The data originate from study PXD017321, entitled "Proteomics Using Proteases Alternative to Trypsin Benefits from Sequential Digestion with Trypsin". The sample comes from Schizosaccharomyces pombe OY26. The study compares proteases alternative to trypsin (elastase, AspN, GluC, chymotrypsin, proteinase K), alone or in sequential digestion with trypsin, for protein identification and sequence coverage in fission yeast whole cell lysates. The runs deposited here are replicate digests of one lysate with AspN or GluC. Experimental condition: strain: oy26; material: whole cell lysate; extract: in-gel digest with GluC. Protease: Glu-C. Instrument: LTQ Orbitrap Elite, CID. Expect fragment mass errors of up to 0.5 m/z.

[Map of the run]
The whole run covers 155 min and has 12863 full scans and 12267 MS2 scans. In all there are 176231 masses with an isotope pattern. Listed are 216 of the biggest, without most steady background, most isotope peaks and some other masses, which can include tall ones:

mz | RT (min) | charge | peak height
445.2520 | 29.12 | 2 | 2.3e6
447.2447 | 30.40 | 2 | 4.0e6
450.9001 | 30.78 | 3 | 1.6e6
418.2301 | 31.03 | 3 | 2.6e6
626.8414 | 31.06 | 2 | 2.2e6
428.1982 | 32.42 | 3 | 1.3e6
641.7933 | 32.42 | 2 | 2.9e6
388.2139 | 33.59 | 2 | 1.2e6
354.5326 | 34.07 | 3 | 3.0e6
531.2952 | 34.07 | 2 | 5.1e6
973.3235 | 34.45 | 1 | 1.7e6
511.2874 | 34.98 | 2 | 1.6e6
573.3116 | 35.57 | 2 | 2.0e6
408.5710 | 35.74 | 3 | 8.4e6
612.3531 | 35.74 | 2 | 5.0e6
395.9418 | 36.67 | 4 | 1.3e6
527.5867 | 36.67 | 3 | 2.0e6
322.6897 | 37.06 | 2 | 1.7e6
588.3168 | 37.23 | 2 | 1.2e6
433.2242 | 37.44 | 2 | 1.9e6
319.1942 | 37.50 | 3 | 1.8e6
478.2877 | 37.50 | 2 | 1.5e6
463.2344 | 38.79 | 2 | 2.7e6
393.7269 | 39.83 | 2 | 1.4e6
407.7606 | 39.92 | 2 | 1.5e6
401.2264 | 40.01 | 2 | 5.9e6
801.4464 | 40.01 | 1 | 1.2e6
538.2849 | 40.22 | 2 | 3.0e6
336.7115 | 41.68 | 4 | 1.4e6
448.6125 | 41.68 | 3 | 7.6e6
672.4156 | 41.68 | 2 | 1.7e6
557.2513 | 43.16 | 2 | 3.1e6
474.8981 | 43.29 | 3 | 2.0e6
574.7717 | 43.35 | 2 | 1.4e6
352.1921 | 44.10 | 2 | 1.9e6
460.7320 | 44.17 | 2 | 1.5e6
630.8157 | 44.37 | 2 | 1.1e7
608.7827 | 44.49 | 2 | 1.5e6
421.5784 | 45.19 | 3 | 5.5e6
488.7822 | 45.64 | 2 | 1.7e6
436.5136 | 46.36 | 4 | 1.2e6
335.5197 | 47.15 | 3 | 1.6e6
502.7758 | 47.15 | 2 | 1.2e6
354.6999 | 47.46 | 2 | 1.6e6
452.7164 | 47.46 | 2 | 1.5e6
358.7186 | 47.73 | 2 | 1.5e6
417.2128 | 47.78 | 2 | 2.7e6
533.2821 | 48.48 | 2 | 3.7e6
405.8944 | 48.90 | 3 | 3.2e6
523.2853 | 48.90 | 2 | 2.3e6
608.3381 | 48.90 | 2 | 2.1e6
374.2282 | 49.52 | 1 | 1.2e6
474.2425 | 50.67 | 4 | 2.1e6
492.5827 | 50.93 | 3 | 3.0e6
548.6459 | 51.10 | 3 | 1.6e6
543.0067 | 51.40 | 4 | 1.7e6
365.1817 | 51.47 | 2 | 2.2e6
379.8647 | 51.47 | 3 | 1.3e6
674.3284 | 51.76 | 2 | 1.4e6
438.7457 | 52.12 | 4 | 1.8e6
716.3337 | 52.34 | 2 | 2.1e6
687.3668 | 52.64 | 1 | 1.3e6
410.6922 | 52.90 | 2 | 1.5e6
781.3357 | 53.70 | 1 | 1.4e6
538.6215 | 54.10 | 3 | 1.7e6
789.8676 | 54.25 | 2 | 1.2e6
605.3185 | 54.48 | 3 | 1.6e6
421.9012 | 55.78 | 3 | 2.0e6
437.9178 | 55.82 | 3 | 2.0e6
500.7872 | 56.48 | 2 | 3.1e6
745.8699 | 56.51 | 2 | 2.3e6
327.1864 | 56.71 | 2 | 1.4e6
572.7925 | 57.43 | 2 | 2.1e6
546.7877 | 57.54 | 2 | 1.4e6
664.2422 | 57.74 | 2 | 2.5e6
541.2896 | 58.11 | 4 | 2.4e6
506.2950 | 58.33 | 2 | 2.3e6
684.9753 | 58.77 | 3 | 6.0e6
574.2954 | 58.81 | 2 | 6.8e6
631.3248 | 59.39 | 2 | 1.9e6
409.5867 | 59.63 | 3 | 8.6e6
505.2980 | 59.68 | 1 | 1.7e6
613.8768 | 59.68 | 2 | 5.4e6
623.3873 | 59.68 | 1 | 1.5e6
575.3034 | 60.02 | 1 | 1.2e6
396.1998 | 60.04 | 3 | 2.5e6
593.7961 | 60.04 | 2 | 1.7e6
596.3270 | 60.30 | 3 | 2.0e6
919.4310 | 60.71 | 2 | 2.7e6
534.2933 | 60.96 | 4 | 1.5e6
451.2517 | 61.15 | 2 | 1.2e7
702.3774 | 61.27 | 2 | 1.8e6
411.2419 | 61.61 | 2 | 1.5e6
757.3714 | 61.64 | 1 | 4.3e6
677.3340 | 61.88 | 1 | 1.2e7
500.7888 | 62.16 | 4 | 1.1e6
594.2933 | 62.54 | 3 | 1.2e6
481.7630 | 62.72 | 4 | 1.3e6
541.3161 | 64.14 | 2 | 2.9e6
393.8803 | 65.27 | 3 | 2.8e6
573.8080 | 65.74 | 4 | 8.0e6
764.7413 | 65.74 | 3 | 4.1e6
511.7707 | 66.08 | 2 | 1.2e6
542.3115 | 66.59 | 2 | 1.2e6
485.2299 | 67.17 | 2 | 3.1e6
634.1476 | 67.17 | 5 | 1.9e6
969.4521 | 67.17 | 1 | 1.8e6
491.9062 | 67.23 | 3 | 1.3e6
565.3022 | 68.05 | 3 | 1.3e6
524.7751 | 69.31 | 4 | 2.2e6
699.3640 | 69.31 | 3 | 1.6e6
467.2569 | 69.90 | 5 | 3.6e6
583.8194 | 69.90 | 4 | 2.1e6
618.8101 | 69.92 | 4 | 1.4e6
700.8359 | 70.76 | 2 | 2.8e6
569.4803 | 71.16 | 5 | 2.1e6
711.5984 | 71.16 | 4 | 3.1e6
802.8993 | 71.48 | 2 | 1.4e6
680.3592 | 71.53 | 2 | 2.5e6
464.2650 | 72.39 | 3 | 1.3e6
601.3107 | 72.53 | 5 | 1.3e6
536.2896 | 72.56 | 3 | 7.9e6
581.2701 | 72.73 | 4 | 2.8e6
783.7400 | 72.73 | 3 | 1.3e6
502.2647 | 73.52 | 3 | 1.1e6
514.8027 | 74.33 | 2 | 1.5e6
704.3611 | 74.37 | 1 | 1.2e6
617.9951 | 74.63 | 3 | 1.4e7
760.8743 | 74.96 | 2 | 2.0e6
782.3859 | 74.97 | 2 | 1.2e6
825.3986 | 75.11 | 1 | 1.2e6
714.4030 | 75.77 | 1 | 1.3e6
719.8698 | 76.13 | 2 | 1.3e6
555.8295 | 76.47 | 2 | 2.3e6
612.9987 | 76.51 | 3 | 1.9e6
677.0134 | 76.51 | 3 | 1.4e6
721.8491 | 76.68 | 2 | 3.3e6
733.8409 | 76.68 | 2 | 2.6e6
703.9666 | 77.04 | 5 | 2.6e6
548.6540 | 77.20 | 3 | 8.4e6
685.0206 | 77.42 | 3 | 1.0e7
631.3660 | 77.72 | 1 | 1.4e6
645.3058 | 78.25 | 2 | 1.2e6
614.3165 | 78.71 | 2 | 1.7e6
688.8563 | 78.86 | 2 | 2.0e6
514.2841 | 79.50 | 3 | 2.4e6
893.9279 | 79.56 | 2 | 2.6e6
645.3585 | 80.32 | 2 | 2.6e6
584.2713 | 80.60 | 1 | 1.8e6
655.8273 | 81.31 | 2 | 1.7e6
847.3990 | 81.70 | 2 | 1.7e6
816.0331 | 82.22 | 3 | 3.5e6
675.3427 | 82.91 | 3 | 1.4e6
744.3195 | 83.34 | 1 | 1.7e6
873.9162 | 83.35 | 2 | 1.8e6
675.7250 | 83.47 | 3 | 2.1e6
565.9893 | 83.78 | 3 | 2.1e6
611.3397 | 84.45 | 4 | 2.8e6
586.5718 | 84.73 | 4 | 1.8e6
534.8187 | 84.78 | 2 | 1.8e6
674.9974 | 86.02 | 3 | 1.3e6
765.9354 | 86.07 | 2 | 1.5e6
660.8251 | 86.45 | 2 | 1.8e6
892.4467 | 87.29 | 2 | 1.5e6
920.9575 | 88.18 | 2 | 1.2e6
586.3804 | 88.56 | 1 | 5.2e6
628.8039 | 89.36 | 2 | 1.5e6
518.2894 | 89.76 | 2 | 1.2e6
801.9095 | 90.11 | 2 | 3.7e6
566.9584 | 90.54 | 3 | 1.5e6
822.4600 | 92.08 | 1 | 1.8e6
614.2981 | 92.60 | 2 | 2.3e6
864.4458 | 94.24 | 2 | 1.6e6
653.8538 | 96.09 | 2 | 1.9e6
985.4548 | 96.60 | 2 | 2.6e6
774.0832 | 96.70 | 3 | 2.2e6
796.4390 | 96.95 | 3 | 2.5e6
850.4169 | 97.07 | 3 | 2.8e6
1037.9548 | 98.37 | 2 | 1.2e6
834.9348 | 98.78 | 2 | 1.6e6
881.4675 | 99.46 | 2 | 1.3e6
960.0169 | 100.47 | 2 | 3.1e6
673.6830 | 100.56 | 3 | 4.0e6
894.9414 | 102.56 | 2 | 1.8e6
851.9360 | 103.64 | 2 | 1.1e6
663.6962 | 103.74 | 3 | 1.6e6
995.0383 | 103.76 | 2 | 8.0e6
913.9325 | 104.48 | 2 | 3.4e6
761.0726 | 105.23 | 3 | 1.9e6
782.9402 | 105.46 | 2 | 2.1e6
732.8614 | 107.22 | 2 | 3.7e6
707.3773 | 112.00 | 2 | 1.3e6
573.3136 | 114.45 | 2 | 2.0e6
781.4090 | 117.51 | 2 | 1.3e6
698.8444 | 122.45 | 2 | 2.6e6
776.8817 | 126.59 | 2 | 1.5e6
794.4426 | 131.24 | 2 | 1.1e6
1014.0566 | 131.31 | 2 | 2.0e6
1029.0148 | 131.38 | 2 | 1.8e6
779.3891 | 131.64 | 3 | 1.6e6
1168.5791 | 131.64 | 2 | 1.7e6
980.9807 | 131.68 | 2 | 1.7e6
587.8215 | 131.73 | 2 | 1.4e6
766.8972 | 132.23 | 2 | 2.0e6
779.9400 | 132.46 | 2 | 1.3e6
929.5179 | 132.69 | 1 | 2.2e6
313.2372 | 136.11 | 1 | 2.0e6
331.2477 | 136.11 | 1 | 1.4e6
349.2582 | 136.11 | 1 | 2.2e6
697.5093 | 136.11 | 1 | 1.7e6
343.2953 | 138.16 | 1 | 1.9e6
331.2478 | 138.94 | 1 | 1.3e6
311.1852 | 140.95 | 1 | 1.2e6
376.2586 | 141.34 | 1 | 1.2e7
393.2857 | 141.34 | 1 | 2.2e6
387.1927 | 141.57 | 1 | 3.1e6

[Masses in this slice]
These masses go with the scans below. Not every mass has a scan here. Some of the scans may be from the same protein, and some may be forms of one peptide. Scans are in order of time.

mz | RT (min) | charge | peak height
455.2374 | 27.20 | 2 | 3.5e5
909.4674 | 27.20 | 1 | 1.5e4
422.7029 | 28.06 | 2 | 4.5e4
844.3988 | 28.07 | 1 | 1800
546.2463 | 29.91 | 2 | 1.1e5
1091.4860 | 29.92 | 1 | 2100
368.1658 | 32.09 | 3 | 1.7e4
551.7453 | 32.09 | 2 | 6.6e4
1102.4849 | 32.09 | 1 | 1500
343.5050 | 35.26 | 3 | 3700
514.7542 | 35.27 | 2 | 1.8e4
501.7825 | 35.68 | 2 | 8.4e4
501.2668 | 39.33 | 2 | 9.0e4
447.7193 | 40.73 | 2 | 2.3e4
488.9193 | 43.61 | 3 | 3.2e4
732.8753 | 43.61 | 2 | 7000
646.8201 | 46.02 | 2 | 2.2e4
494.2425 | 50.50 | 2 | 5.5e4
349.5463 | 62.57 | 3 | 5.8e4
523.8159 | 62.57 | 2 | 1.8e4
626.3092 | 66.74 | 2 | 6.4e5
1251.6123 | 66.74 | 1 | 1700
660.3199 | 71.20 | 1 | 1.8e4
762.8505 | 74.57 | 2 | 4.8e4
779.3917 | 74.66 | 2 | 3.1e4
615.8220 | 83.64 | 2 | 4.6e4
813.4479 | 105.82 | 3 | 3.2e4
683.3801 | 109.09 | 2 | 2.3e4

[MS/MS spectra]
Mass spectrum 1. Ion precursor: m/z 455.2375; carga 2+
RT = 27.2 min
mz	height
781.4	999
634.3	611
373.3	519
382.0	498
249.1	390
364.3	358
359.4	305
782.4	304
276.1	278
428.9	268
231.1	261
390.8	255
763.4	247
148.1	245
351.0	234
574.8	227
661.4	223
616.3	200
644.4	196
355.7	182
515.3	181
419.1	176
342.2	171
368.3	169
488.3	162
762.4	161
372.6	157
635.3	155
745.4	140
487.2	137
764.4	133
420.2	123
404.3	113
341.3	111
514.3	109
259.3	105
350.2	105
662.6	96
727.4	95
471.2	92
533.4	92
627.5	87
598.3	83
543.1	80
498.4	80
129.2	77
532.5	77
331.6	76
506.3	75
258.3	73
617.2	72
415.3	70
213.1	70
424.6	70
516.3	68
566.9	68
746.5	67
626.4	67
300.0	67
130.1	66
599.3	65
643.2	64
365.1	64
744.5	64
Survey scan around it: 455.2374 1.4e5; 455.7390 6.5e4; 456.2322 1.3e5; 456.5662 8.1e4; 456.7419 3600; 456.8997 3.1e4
Peaks accounted for:
148.1,y1
231.1,y2-H2O
249.1,y2
276.1,b2
404.3,b3
506.3,y4
514.3,b4-H2O
515.3,b4-NH3
516.3,b4-NH3 iso1
532.5,b4
616.3,y5-H2O
634.3,y5
635.3,y5 iso1
644.4,b5-NH3
661.4,b5
662.6,b5 iso1
744.5,b6-H2O
745.4,b6-NH3
746.5,b6-NH3 iso1
762.4,b6
763.4,y6-H2O
764.4,y6-H2O iso1
781.4,y6
782.4,y6 iso1
Sequence: KFKQETE
Estimated probability: 0.99
Source protein: Calnexin homolog (cal1, P36581)

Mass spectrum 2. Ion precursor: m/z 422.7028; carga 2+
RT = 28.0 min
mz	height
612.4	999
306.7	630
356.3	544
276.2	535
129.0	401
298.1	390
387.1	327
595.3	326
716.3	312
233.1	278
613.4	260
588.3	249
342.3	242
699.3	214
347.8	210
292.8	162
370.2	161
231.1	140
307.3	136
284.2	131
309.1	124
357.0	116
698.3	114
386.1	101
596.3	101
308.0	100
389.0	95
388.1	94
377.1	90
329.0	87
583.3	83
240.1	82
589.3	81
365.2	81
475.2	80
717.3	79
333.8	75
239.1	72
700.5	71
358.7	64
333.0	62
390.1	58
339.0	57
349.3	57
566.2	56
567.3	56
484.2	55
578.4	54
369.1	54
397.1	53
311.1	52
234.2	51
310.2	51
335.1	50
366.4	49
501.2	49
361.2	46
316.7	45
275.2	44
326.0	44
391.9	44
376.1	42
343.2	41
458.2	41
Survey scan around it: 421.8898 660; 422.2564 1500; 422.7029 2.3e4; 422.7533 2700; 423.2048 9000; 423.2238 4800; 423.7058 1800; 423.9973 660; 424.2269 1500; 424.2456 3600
Peaks accounted for:
233.1,y2
239.1,b2-H2O
240.1,b2-NH3
306.7,b5++
356.3,b6++
358.7,y6++
370.2,y3
458.2,b4-NH3
475.2,b4
501.2,y4
588.3,y5
589.3,y5 iso1
595.3,b5-NH3
596.3,b5-NH3 iso1
612.4,b5
613.4,b5 iso1
698.3,y6-H2O
699.3,y6-NH3
700.5,y6-NH3 iso1
716.3,y6
717.3,y6 iso1
Sequence: KQSMHVD
Estimated probability: 0.99
Source protein: Calnexin homolog (cal1, P36581)

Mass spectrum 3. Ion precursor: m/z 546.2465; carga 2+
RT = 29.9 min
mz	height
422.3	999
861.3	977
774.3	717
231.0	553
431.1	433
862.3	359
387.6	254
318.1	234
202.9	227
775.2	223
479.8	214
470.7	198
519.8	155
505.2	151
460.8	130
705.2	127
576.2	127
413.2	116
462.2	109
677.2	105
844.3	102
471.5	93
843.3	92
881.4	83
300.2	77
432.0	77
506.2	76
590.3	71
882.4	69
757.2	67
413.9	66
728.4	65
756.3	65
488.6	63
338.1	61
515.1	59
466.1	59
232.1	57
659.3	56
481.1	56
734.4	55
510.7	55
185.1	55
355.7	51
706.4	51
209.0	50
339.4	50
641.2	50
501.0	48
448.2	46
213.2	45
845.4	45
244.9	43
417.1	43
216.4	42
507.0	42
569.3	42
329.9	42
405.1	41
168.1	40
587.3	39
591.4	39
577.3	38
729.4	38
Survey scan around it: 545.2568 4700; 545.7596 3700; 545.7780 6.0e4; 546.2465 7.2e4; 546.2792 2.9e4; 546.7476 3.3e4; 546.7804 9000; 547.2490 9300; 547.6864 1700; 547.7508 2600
Peaks accounted for:
202.9,a2
231.0,b2
300.2,b3-H2O
318.1,b3
387.6,y7++
422.3,y8-H2O++
431.1,y8++
479.8,b9++
505.2,y4
576.2,y5
577.3,y5 iso1
587.3,b6
659.3,y6-H2O
677.2,y6
756.3,y7-H2O
757.2,y7-NH3
774.3,y7
775.2,y7 iso1
843.3,y8-H2O
844.3,y8-NH3
845.4,y8-NH3 iso1
861.3,y8
862.3,y8 iso1
Sequence: TESPTAKNED
Estimated probability: 0.99
Source protein: Calnexin homolog (cal1, P36581)

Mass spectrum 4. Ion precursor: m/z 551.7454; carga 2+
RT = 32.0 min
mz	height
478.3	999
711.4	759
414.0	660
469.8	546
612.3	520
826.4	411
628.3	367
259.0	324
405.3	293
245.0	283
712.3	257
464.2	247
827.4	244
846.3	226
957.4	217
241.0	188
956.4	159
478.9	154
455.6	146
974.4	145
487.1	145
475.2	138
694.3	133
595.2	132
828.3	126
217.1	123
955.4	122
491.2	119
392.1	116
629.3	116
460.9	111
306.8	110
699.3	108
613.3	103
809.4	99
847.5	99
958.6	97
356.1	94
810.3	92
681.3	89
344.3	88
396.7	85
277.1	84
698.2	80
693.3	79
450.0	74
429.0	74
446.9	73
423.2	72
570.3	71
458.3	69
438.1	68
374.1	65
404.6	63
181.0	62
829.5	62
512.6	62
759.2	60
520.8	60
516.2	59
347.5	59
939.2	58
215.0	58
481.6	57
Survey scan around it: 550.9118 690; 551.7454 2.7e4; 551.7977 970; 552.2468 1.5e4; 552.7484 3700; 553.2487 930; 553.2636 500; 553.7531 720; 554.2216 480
Against scan 2, the neutral mass is about 258.09 Da heavier. Recurring here: scan 2's b4, b5 and b5++. Shifted by that mass: that scan's y2 to 491.2 (y4 here), y3 to 628.3 (y5 here), y4 to 759.2 (y6 here), y5 to 846.3 (y7 here), y6 to 974.4 (y8 here).
Peaks accounted for:
277.1,y2
306.8,b5++
344.3,b3
374.1,y3-H2O
392.1,y3
414.0,b7++
458.3,b4-NH3
475.2,b4
478.3,b8++
491.2,y4
595.2,b5-NH3
612.3,b5
613.3,b5 iso1
628.3,y5
629.3,y5 iso1
693.3,b6-H2O
694.3,b6-NH3
711.4,b6
712.3,b6 iso1
759.2,y6
809.4,b7-NH3
826.4,b7
827.4,b7 iso1
846.3,y7
847.5,y7 iso1
955.4,b8
956.4,y8-H2O
957.4,y8-NH3
974.4,y8
Sequence: KQSMHVDEE
Estimated probability: 0.99
Source protein: Calnexin homolog (cal1, P36581)

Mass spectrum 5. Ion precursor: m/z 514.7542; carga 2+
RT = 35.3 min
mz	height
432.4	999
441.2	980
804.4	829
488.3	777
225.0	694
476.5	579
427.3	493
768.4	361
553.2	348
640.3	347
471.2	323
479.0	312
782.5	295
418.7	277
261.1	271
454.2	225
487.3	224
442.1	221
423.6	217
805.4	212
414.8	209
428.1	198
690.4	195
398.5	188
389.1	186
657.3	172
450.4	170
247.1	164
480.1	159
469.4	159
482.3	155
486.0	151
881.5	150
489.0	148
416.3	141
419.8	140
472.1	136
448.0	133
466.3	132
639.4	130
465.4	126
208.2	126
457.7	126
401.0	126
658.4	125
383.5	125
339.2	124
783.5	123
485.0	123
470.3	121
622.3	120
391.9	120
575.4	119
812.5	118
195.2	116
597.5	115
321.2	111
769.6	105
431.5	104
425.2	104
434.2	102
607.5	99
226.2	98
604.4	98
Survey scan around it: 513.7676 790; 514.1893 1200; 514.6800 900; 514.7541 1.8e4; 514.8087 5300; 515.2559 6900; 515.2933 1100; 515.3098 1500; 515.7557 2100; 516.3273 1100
Peaks accounted for:
225.0,b2
261.1,y2
321.2,b3-H2O
339.2,b3
441.2,b8++
454.2,b4
471.2,y8++
553.2,b5
575.4,y5
622.3,b6-H2O
640.3,b6
690.4,y6
768.4,b7
804.4,y7
805.4,y7 iso1
881.5,b8
Sequence: SHNDVSKLE
Estimated probability: 0.99
Source protein: RuvB-like helicase 2 (rvb2, O94692)

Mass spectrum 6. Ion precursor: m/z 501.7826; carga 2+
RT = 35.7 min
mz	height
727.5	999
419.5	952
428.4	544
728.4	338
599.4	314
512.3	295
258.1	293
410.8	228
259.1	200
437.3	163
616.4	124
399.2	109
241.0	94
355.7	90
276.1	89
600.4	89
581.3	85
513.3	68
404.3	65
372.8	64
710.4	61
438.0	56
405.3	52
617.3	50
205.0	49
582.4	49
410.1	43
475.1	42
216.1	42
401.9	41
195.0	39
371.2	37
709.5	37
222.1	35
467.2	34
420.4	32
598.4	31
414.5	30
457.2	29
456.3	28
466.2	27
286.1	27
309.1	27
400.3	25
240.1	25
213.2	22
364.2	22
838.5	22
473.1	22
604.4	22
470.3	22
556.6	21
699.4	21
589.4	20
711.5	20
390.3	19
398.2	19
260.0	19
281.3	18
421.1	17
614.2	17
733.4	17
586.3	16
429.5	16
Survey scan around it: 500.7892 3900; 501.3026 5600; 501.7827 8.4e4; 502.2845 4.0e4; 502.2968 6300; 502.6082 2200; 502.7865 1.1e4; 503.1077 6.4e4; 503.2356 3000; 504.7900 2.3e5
Peaks accounted for:
258.1,a2 or y2-H2O
276.1,y2
286.1,b2
371.2,a3
399.2,b3
400.3,b3 iso1
404.3,y3
428.4,b7++
512.3,b4
513.3,b4 iso1
581.3,b5-H2O
586.3,y5-H2O
599.4,b5
600.4,b5 iso1
604.4,y5
709.5,b6-H2O
710.4,b6-NH3
711.5,b6-NH3 iso1
727.5,b6
728.4,b6 iso1
838.5,b7-NH3
Sequence: RELLSKQE
Estimated probability: 0.99
Source protein: Calnexin homolog (cal1, P36581)

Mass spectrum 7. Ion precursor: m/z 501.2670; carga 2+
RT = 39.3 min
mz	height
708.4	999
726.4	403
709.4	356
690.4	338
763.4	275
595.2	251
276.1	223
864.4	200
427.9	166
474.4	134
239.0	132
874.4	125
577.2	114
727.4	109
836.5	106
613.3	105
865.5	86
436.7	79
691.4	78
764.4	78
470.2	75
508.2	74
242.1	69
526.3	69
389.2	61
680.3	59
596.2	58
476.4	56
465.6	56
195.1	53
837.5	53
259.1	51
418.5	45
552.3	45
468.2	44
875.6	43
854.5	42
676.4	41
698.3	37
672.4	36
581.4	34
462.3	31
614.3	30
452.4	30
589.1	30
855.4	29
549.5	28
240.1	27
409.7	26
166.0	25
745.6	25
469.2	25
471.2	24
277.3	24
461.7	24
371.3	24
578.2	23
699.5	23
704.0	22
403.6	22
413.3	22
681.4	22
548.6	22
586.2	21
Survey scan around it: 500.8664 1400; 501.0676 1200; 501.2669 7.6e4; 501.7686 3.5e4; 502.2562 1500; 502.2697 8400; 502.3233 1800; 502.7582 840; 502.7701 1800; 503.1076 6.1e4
Peaks accounted for:
239.0,b2
259.1,y2-NH3
276.1,y2
371.3,y3-H2O
389.2,y3
413.3,b4
427.9,b8++
508.2,b5-H2O
526.3,b5
595.2,b6-H2O
596.2,b6-H2O iso1
613.3,b6
614.3,b6 iso1
676.4,y6
708.4,b7-H2O
709.4,b7-H2O iso1
726.4,b7
727.4,b7 iso1
763.4,y7
764.4,y7 iso1
836.5,b8-H2O
854.5,b8
855.4,b8 iso1
864.4,y8
865.5,y8 iso1
Sequence: HTSSLSLKE
Estimated probability: 0.99
Source protein: Glucosidase 2 subunit alpha (gls2, Q9US55)

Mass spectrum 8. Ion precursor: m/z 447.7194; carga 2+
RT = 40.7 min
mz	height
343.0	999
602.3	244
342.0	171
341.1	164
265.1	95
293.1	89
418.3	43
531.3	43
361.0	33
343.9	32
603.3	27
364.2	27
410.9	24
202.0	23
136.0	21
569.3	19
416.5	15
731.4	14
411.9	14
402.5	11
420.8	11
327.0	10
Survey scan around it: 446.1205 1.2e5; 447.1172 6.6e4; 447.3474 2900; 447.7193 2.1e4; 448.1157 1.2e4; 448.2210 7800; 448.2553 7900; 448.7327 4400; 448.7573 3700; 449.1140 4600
Peaks accounted for:
265.1,a2
293.1,b2
364.2,b3
418.3,y3
531.3,y4
602.3,y5
603.3,y5 iso1
Sequence: YEAIRNE
Estimated probability: 0.95
Source protein: Delta(7)-sterol 5(6)-desaturase erg31 (erg31, O94457)

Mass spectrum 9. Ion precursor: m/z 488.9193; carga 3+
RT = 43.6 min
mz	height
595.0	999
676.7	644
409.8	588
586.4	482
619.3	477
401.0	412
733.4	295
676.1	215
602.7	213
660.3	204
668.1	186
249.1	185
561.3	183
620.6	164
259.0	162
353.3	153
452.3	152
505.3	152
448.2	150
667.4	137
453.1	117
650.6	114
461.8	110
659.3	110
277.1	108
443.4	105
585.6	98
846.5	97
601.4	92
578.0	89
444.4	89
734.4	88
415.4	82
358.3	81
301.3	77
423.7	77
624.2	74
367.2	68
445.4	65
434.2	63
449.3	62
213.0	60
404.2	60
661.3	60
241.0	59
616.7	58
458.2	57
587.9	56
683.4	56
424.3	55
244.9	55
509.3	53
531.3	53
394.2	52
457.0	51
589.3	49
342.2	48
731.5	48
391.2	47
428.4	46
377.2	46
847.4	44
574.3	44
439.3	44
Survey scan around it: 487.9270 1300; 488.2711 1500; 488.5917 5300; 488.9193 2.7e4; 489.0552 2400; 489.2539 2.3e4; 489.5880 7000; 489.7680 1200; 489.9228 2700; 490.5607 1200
Peaks accounted for:
249.1,a2
259.0,y2-NH3 or b2-H2O
277.1,b2
391.2,b3
404.2,y3
423.7,b7++
505.3,y4
531.3,b9++
595.0,y10++
619.3,y5
659.3,b11++
676.7,y11++
733.4,b6
734.4,b6 iso1
846.5,b7
847.4,b7 iso1
Sequence: IYNRDALNTKQE
Estimated probability: 0.99
Source protein: GRIP and coiled-coil domain-containing protein C365.11 (SPBC365.11, Q9Y7X7)

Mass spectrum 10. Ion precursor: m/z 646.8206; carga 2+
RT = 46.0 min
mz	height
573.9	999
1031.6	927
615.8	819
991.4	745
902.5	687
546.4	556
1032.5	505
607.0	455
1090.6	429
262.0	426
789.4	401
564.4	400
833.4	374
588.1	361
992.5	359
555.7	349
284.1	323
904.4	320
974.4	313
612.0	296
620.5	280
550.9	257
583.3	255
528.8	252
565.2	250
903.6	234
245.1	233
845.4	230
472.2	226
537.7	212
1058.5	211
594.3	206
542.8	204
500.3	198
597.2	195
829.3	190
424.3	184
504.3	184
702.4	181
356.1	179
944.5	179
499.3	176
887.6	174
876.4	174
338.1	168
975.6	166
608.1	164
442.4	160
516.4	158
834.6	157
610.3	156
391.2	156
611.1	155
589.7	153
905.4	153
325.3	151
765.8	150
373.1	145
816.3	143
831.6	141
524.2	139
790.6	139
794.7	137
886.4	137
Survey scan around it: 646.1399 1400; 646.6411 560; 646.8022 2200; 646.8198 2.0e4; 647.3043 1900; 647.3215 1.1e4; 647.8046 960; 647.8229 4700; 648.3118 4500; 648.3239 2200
Peaks accounted for:
245.1,y2-NH3
262.0,y2
284.1,b3-H2O
373.1,y3-H2O
391.2,y3
504.3,y4
702.4,b7
789.4,b8
790.6,b8 iso1
833.4,y7
902.5,b9
903.6,b9 iso1
904.4,y8
905.4,y8 iso1
991.4,y9
992.5,y9 iso1
1031.6,b10
1032.5,b10 iso1
1090.6,y10
Sequence: TTVSAKNSLENE
Estimated probability: 0.99
Source protein: GRIP and coiled-coil domain-containing protein C365.11 (SPBC365.11, Q9Y7X7)

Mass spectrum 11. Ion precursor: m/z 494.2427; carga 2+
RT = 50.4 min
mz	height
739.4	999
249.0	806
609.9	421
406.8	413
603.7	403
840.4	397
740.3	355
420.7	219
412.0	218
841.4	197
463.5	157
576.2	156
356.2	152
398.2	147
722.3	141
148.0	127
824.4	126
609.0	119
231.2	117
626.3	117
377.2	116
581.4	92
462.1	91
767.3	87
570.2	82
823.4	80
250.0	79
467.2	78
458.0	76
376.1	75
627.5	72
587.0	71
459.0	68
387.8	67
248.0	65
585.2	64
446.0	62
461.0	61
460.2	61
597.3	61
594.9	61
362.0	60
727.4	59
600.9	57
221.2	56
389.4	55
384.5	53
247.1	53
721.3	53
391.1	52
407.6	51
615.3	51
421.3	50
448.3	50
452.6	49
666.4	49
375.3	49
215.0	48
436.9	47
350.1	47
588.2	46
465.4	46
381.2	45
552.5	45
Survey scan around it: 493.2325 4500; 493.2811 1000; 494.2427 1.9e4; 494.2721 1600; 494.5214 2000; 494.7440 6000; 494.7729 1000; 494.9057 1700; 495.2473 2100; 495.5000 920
Peaks accounted for:
148.0,y1
221.2,b2
249.0,y2
420.7,b7++
626.3,b5
721.3,b6-H2O
722.3,b6-NH3
739.4,b6
740.3,b6 iso1
767.3,y6
823.4,b7-NH3
824.4,y7
840.4,b7
841.4,b7 iso1
Sequence: YGKNYITE
Estimated probability: 0.99
Source protein: RuvB-like helicase 2 (rvb2, O94692)

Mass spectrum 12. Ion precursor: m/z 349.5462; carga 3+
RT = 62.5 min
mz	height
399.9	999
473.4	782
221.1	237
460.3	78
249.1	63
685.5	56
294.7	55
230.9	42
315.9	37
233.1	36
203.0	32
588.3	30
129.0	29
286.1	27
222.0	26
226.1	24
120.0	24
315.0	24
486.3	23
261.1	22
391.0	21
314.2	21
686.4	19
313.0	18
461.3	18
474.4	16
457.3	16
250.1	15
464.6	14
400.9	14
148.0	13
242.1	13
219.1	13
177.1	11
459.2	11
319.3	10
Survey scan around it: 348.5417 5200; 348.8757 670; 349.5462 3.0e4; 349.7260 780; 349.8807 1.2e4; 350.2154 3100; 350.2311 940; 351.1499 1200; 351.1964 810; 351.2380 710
Peaks accounted for:
120.0,Imm-F
221.1,a2 or b4-H2O++
249.1,b2
399.9,y7++
460.3,y4
461.3,y4 iso1
473.4,y8++
588.3,y5
685.5,y6
686.4,y6 iso1
Sequence: TFLPKLKAE
Estimated probability: 0.99
Source protein: Calnexin homolog (cal1, P36581)

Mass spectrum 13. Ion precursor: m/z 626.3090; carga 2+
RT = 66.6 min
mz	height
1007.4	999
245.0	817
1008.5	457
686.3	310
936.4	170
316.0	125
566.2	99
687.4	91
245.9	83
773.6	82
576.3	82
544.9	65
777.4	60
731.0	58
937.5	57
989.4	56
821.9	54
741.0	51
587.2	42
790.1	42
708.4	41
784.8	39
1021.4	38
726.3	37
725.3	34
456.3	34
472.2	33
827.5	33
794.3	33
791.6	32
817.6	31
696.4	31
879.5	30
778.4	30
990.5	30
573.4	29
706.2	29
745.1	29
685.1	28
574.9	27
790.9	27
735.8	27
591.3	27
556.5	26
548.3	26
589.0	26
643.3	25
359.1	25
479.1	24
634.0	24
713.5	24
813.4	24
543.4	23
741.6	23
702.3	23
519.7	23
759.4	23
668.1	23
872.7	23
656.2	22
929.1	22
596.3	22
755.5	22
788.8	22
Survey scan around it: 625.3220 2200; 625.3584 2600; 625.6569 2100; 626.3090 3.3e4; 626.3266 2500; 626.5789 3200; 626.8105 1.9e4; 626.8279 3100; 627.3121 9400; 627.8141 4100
Peaks accounted for:
245.0,y2
316.0,y3
359.1,b3
472.2,b4
479.1,y4
566.2,y5
587.2,b5
686.3,b6
687.4,b6 iso1
936.4,b8
937.5,b8 iso1
989.4,b9-H2O
1007.4,b9
1008.5,b9 iso1
1021.4,y9
Sequence: TEKIDVSYAPE
Estimated probability: 0.99
Source protein: Calnexin homolog (cal1, P36581)

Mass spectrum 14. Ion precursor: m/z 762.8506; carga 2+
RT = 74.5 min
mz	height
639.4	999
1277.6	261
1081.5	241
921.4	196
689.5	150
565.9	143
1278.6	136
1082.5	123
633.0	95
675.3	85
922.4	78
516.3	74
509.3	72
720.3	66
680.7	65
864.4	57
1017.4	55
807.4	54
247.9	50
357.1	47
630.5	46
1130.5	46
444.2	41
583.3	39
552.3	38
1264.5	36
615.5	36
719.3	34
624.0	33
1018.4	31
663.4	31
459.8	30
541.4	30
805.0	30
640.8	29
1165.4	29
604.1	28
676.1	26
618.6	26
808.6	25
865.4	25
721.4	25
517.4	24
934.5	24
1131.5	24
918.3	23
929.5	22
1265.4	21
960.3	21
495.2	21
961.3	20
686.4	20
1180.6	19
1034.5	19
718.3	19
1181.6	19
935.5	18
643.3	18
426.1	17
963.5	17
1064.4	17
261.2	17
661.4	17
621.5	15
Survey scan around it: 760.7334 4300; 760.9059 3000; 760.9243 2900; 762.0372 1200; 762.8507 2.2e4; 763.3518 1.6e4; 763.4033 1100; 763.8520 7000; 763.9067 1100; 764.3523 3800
Peaks accounted for:
247.9,b2
261.2,y2
444.2,b4
516.3,y4
517.4,y4 iso1
541.4,y10++
604.1,b5
633.0,b12++
639.4,y12++
643.3,b6-H2O
663.4,y5
689.5,b13++
718.3,b7
719.3,y13++
720.3,y6
721.4,y6 iso1
807.4,y7
864.4,y8
865.4,y8 iso1
921.4,y9
922.4,y9 iso1
1081.5,y10
1082.5,y10 iso1
1165.4,b11
1264.5,b12
1265.4,b12 iso1
1277.6,y12
1278.6,y12 iso1
Sequence: SC[Carbamidomethyl]PVC[Carbamidomethyl]GGSGFRVIE
Estimated probability: 0.99
Source protein: DnaJ-related protein spj1 (spj1, O94625)

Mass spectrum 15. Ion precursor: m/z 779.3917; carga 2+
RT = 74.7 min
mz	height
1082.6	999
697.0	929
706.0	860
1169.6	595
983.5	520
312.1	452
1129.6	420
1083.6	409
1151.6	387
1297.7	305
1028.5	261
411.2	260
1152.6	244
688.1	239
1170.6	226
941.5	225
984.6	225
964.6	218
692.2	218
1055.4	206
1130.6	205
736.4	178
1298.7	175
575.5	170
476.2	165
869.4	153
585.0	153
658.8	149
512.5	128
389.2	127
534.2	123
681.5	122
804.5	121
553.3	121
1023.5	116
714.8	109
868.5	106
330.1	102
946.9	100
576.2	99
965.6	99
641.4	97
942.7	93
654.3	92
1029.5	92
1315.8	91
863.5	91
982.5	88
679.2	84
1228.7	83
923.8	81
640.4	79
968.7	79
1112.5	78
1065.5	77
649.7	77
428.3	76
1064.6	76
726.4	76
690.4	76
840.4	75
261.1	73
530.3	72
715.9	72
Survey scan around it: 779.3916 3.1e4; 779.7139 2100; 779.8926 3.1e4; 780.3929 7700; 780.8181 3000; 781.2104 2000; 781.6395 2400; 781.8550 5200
Compared with scan 5, this peptide measures about 529.28 Da heavier. The peaks in common include scan 5's y2, y5, y6 and y7. Moved by the same mass: that scan's b3 to 868.5 (b8 here), b4 to 983.5 (b9 here), b5 to 1082.6 (b10 here), b6 to 1169.6 (b11 here), b7 to 1297.7 (b12 here).
Peaks accounted for:
261.1,y2
312.1,b3-H2O
330.1,b3
389.2,y3
411.2,b4-H2O
476.2,y4
530.3,b5
575.5,y5
640.4,b12-H2O++
690.4,y6
706.0,b13++ or y13-H2O++
714.8,y13++
726.4,a7
736.4,b7-H2O
804.5,y7
840.4,a8
868.5,b8
941.5,y8
983.5,b9
984.6,b9 iso1
1028.5,y9
1029.5,y9 iso1
1064.6,b10-H2O
1065.5,b10-NH3
1082.6,b10
1083.6,b10 iso1
1112.5,y10-NH3
1129.6,y10
1130.6,y10 iso1
1151.6,b11-H2O
1152.6,b11-H2O iso1
1169.6,b11
1170.6,b11 iso1
1228.7,y11
1297.7,b12
1315.8,y12
Sequence: [Acetyl]-SISVTSHNDVSKLE
Estimated probability: 0.99
Source protein: RuvB-like helicase 2 (rvb2, O94692)

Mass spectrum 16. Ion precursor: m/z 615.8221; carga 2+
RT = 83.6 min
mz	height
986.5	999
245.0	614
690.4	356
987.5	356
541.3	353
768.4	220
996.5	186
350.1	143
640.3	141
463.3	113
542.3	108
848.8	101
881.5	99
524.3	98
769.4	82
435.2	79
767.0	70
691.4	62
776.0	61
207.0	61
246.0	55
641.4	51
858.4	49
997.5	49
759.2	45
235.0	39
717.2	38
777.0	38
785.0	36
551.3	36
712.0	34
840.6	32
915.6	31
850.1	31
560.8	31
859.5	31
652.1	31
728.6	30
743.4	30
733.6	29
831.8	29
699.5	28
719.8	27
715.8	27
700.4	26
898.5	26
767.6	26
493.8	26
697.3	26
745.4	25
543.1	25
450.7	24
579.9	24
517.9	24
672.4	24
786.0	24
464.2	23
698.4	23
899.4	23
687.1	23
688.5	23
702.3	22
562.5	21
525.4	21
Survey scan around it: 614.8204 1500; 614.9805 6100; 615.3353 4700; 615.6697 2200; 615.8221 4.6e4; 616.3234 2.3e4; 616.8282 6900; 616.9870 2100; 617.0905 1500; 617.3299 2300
Peaks accounted for:
207.0,a2
235.0,b2
245.0,y2
350.1,b3
435.2,a4
463.3,b4
464.2,b4 iso1
541.3,y6
542.3,y6 iso1
640.3,y7
641.4,y7 iso1
672.4,b6-H2O
690.4,b6
691.4,b6 iso1
768.4,y8
858.4,b8
859.5,b8 iso1
881.5,y9
898.5,b9-NH3
915.6,b9
986.5,b10
987.5,b10 iso1
996.5,y10
997.5,y10 iso1
Sequence: SFDIKVPAGAPE
Estimated probability: 0.99
Source protein: DnaJ-related protein spj1 (spj1, O94625)

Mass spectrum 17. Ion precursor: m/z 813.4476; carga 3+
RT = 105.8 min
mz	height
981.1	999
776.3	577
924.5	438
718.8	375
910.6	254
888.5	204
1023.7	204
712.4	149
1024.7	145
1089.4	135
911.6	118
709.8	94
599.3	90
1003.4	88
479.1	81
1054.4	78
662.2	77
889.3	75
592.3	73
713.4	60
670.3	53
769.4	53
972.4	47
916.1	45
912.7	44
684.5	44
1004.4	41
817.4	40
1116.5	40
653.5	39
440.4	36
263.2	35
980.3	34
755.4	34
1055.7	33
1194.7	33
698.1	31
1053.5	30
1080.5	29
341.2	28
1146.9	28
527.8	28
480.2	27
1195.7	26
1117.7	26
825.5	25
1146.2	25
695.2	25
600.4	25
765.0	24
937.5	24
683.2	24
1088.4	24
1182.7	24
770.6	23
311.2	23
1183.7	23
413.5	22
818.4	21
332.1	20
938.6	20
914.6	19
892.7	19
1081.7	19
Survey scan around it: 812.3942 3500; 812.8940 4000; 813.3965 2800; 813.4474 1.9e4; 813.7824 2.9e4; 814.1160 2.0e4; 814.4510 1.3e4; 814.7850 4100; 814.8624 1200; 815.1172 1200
Peaks accounted for:
263.2,y2
341.2,b3
440.4,b4
479.1,y4
480.2,y4 iso1
592.3,y5
684.5,b6
709.8,b13-H2O++
718.8,b13++
765.0,y15++
776.3,b14++
817.4,y8
818.4,y8 iso1
888.5,y9
889.3,y9 iso1
892.7,b8-H2O
910.6,b8
911.6,b8 iso1
924.5,b18++
1003.4,y10
1004.4,y10 iso1
1023.7,b9
1024.7,b9 iso1
1116.5,y11
1146.2,b22++
1194.7,b11
1195.7,b11 iso1
Sequence: LARVPFLILGNKIDAPGAISEDE
Estimated probability: 0.99
Source protein: Small COPII coat GTPase sar1 (sar1, Q01475)

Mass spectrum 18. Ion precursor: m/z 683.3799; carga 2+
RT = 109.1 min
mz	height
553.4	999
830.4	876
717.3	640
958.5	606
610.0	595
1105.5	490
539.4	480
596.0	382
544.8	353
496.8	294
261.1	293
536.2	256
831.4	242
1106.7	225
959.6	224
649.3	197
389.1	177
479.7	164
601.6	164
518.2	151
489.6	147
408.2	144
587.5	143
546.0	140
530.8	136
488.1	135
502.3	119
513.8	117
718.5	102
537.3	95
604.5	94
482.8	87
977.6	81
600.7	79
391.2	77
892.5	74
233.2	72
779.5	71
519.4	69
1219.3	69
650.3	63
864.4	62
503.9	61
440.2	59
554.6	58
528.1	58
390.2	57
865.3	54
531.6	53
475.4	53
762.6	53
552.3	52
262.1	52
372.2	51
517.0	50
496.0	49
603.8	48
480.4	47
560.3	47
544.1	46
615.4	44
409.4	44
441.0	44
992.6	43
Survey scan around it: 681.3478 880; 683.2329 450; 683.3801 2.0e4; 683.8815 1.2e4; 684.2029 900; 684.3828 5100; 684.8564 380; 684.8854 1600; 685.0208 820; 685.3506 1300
Peaks accounted for:
261.1,y2
391.2,b3
408.2,y3
409.4,y3 iso1
488.1,b4-NH3
518.2,y4-H2O
519.4,y4-H2O iso1
536.2,y4
537.3,y4 iso1
553.4,b9++
610.0,b10++
649.3,y5
650.3,y5 iso1
717.3,b6
718.5,b6 iso1
830.4,b7
831.4,b7 iso1
958.5,b8
959.6,b8 iso1
1105.5,b9
1106.7,b9 iso1
Sequence: YARNVLLQFLE
Estimated probability: 0.99
Source protein: GRIP and coiled-coil domain-containing protein C365.11 (SPBC365.11, Q9Y7X7)

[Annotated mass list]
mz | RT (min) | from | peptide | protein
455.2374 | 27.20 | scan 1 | KFKQETE | cal1
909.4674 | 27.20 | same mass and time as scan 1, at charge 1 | KFKQETE | cal1
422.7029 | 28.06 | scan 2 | KQSMHVD | cal1
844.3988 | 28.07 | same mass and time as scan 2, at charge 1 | KQSMHVD | cal1
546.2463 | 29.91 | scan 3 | TESPTAKNED | cal1
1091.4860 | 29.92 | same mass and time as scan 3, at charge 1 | TESPTAKNED | cal1
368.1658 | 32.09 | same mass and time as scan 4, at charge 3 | KQSMHVDEE | cal1
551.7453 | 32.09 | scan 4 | KQSMHVDEE | cal1
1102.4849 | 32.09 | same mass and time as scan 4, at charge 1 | KQSMHVDEE | cal1
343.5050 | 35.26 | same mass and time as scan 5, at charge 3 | SHNDVSKLE | rvb2
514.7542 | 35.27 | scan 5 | SHNDVSKLE | rvb2
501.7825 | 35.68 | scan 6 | RELLSKQE | cal1
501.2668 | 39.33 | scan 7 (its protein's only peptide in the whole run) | HTSSLSLKE | gls2 (rests on one peptide)
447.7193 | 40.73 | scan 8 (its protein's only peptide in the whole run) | YEAIRNE | erg31 (rests on one peptide)
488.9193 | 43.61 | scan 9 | IYNRDALNTKQE | SPBC365.11
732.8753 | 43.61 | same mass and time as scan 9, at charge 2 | IYNRDALNTKQE | SPBC365.11
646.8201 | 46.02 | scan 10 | TTVSAKNSLENE | SPBC365.11
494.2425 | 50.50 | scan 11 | YGKNYITE | rvb2
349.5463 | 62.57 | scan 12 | TFLPKLKAE | cal1
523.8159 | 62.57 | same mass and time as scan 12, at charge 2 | TFLPKLKAE | cal1
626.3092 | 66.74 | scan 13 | TEKIDVSYAPE | cal1
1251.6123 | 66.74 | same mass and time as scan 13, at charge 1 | TEKIDVSYAPE | cal1
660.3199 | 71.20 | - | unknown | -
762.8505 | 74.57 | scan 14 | SC[Carbamidomethyl]PVC[Carbamidomethyl]GGSGFRVIE | spj1
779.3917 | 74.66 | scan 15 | [Acetyl]-SISVTSHNDVSKLE | rvb2
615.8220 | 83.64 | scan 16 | SFDIKVPAGAPE | spj1
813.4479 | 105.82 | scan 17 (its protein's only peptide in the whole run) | LARVPFLILGNKIDAPGAISEDE | sar1 (rests on one peptide)
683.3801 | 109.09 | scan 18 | YARNVLLQFLE | SPBC365.11

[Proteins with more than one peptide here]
- Scans 1, 2, 3, 4, 6, 12 and 13: 7 peptides of Calnexin homolog (cal1, P36581). These scans cover residues 420-436, 440-448 and 533-560 of its 560 residues.
- Scans 5, 11 and 15: 3 peptides of RuvB-like helicase 2 (rvb2, O94692). These scans cover residues 2-15 and 440-447 of its 465 residues.
- Scans 9, 10 and 18: 3 peptides of GRIP and coiled-coil domain-containing protein C365.11 (SPBC365.11, Q9Y7X7). These scans cover residues 3-14, 113-124 and 225-235 of its 266 residues.
- Scans 14 and 16: 2 peptides of DnaJ-related protein spj1 (spj1, O94625). These scans cover residues 171-184 and 227-238 of its 381 residues.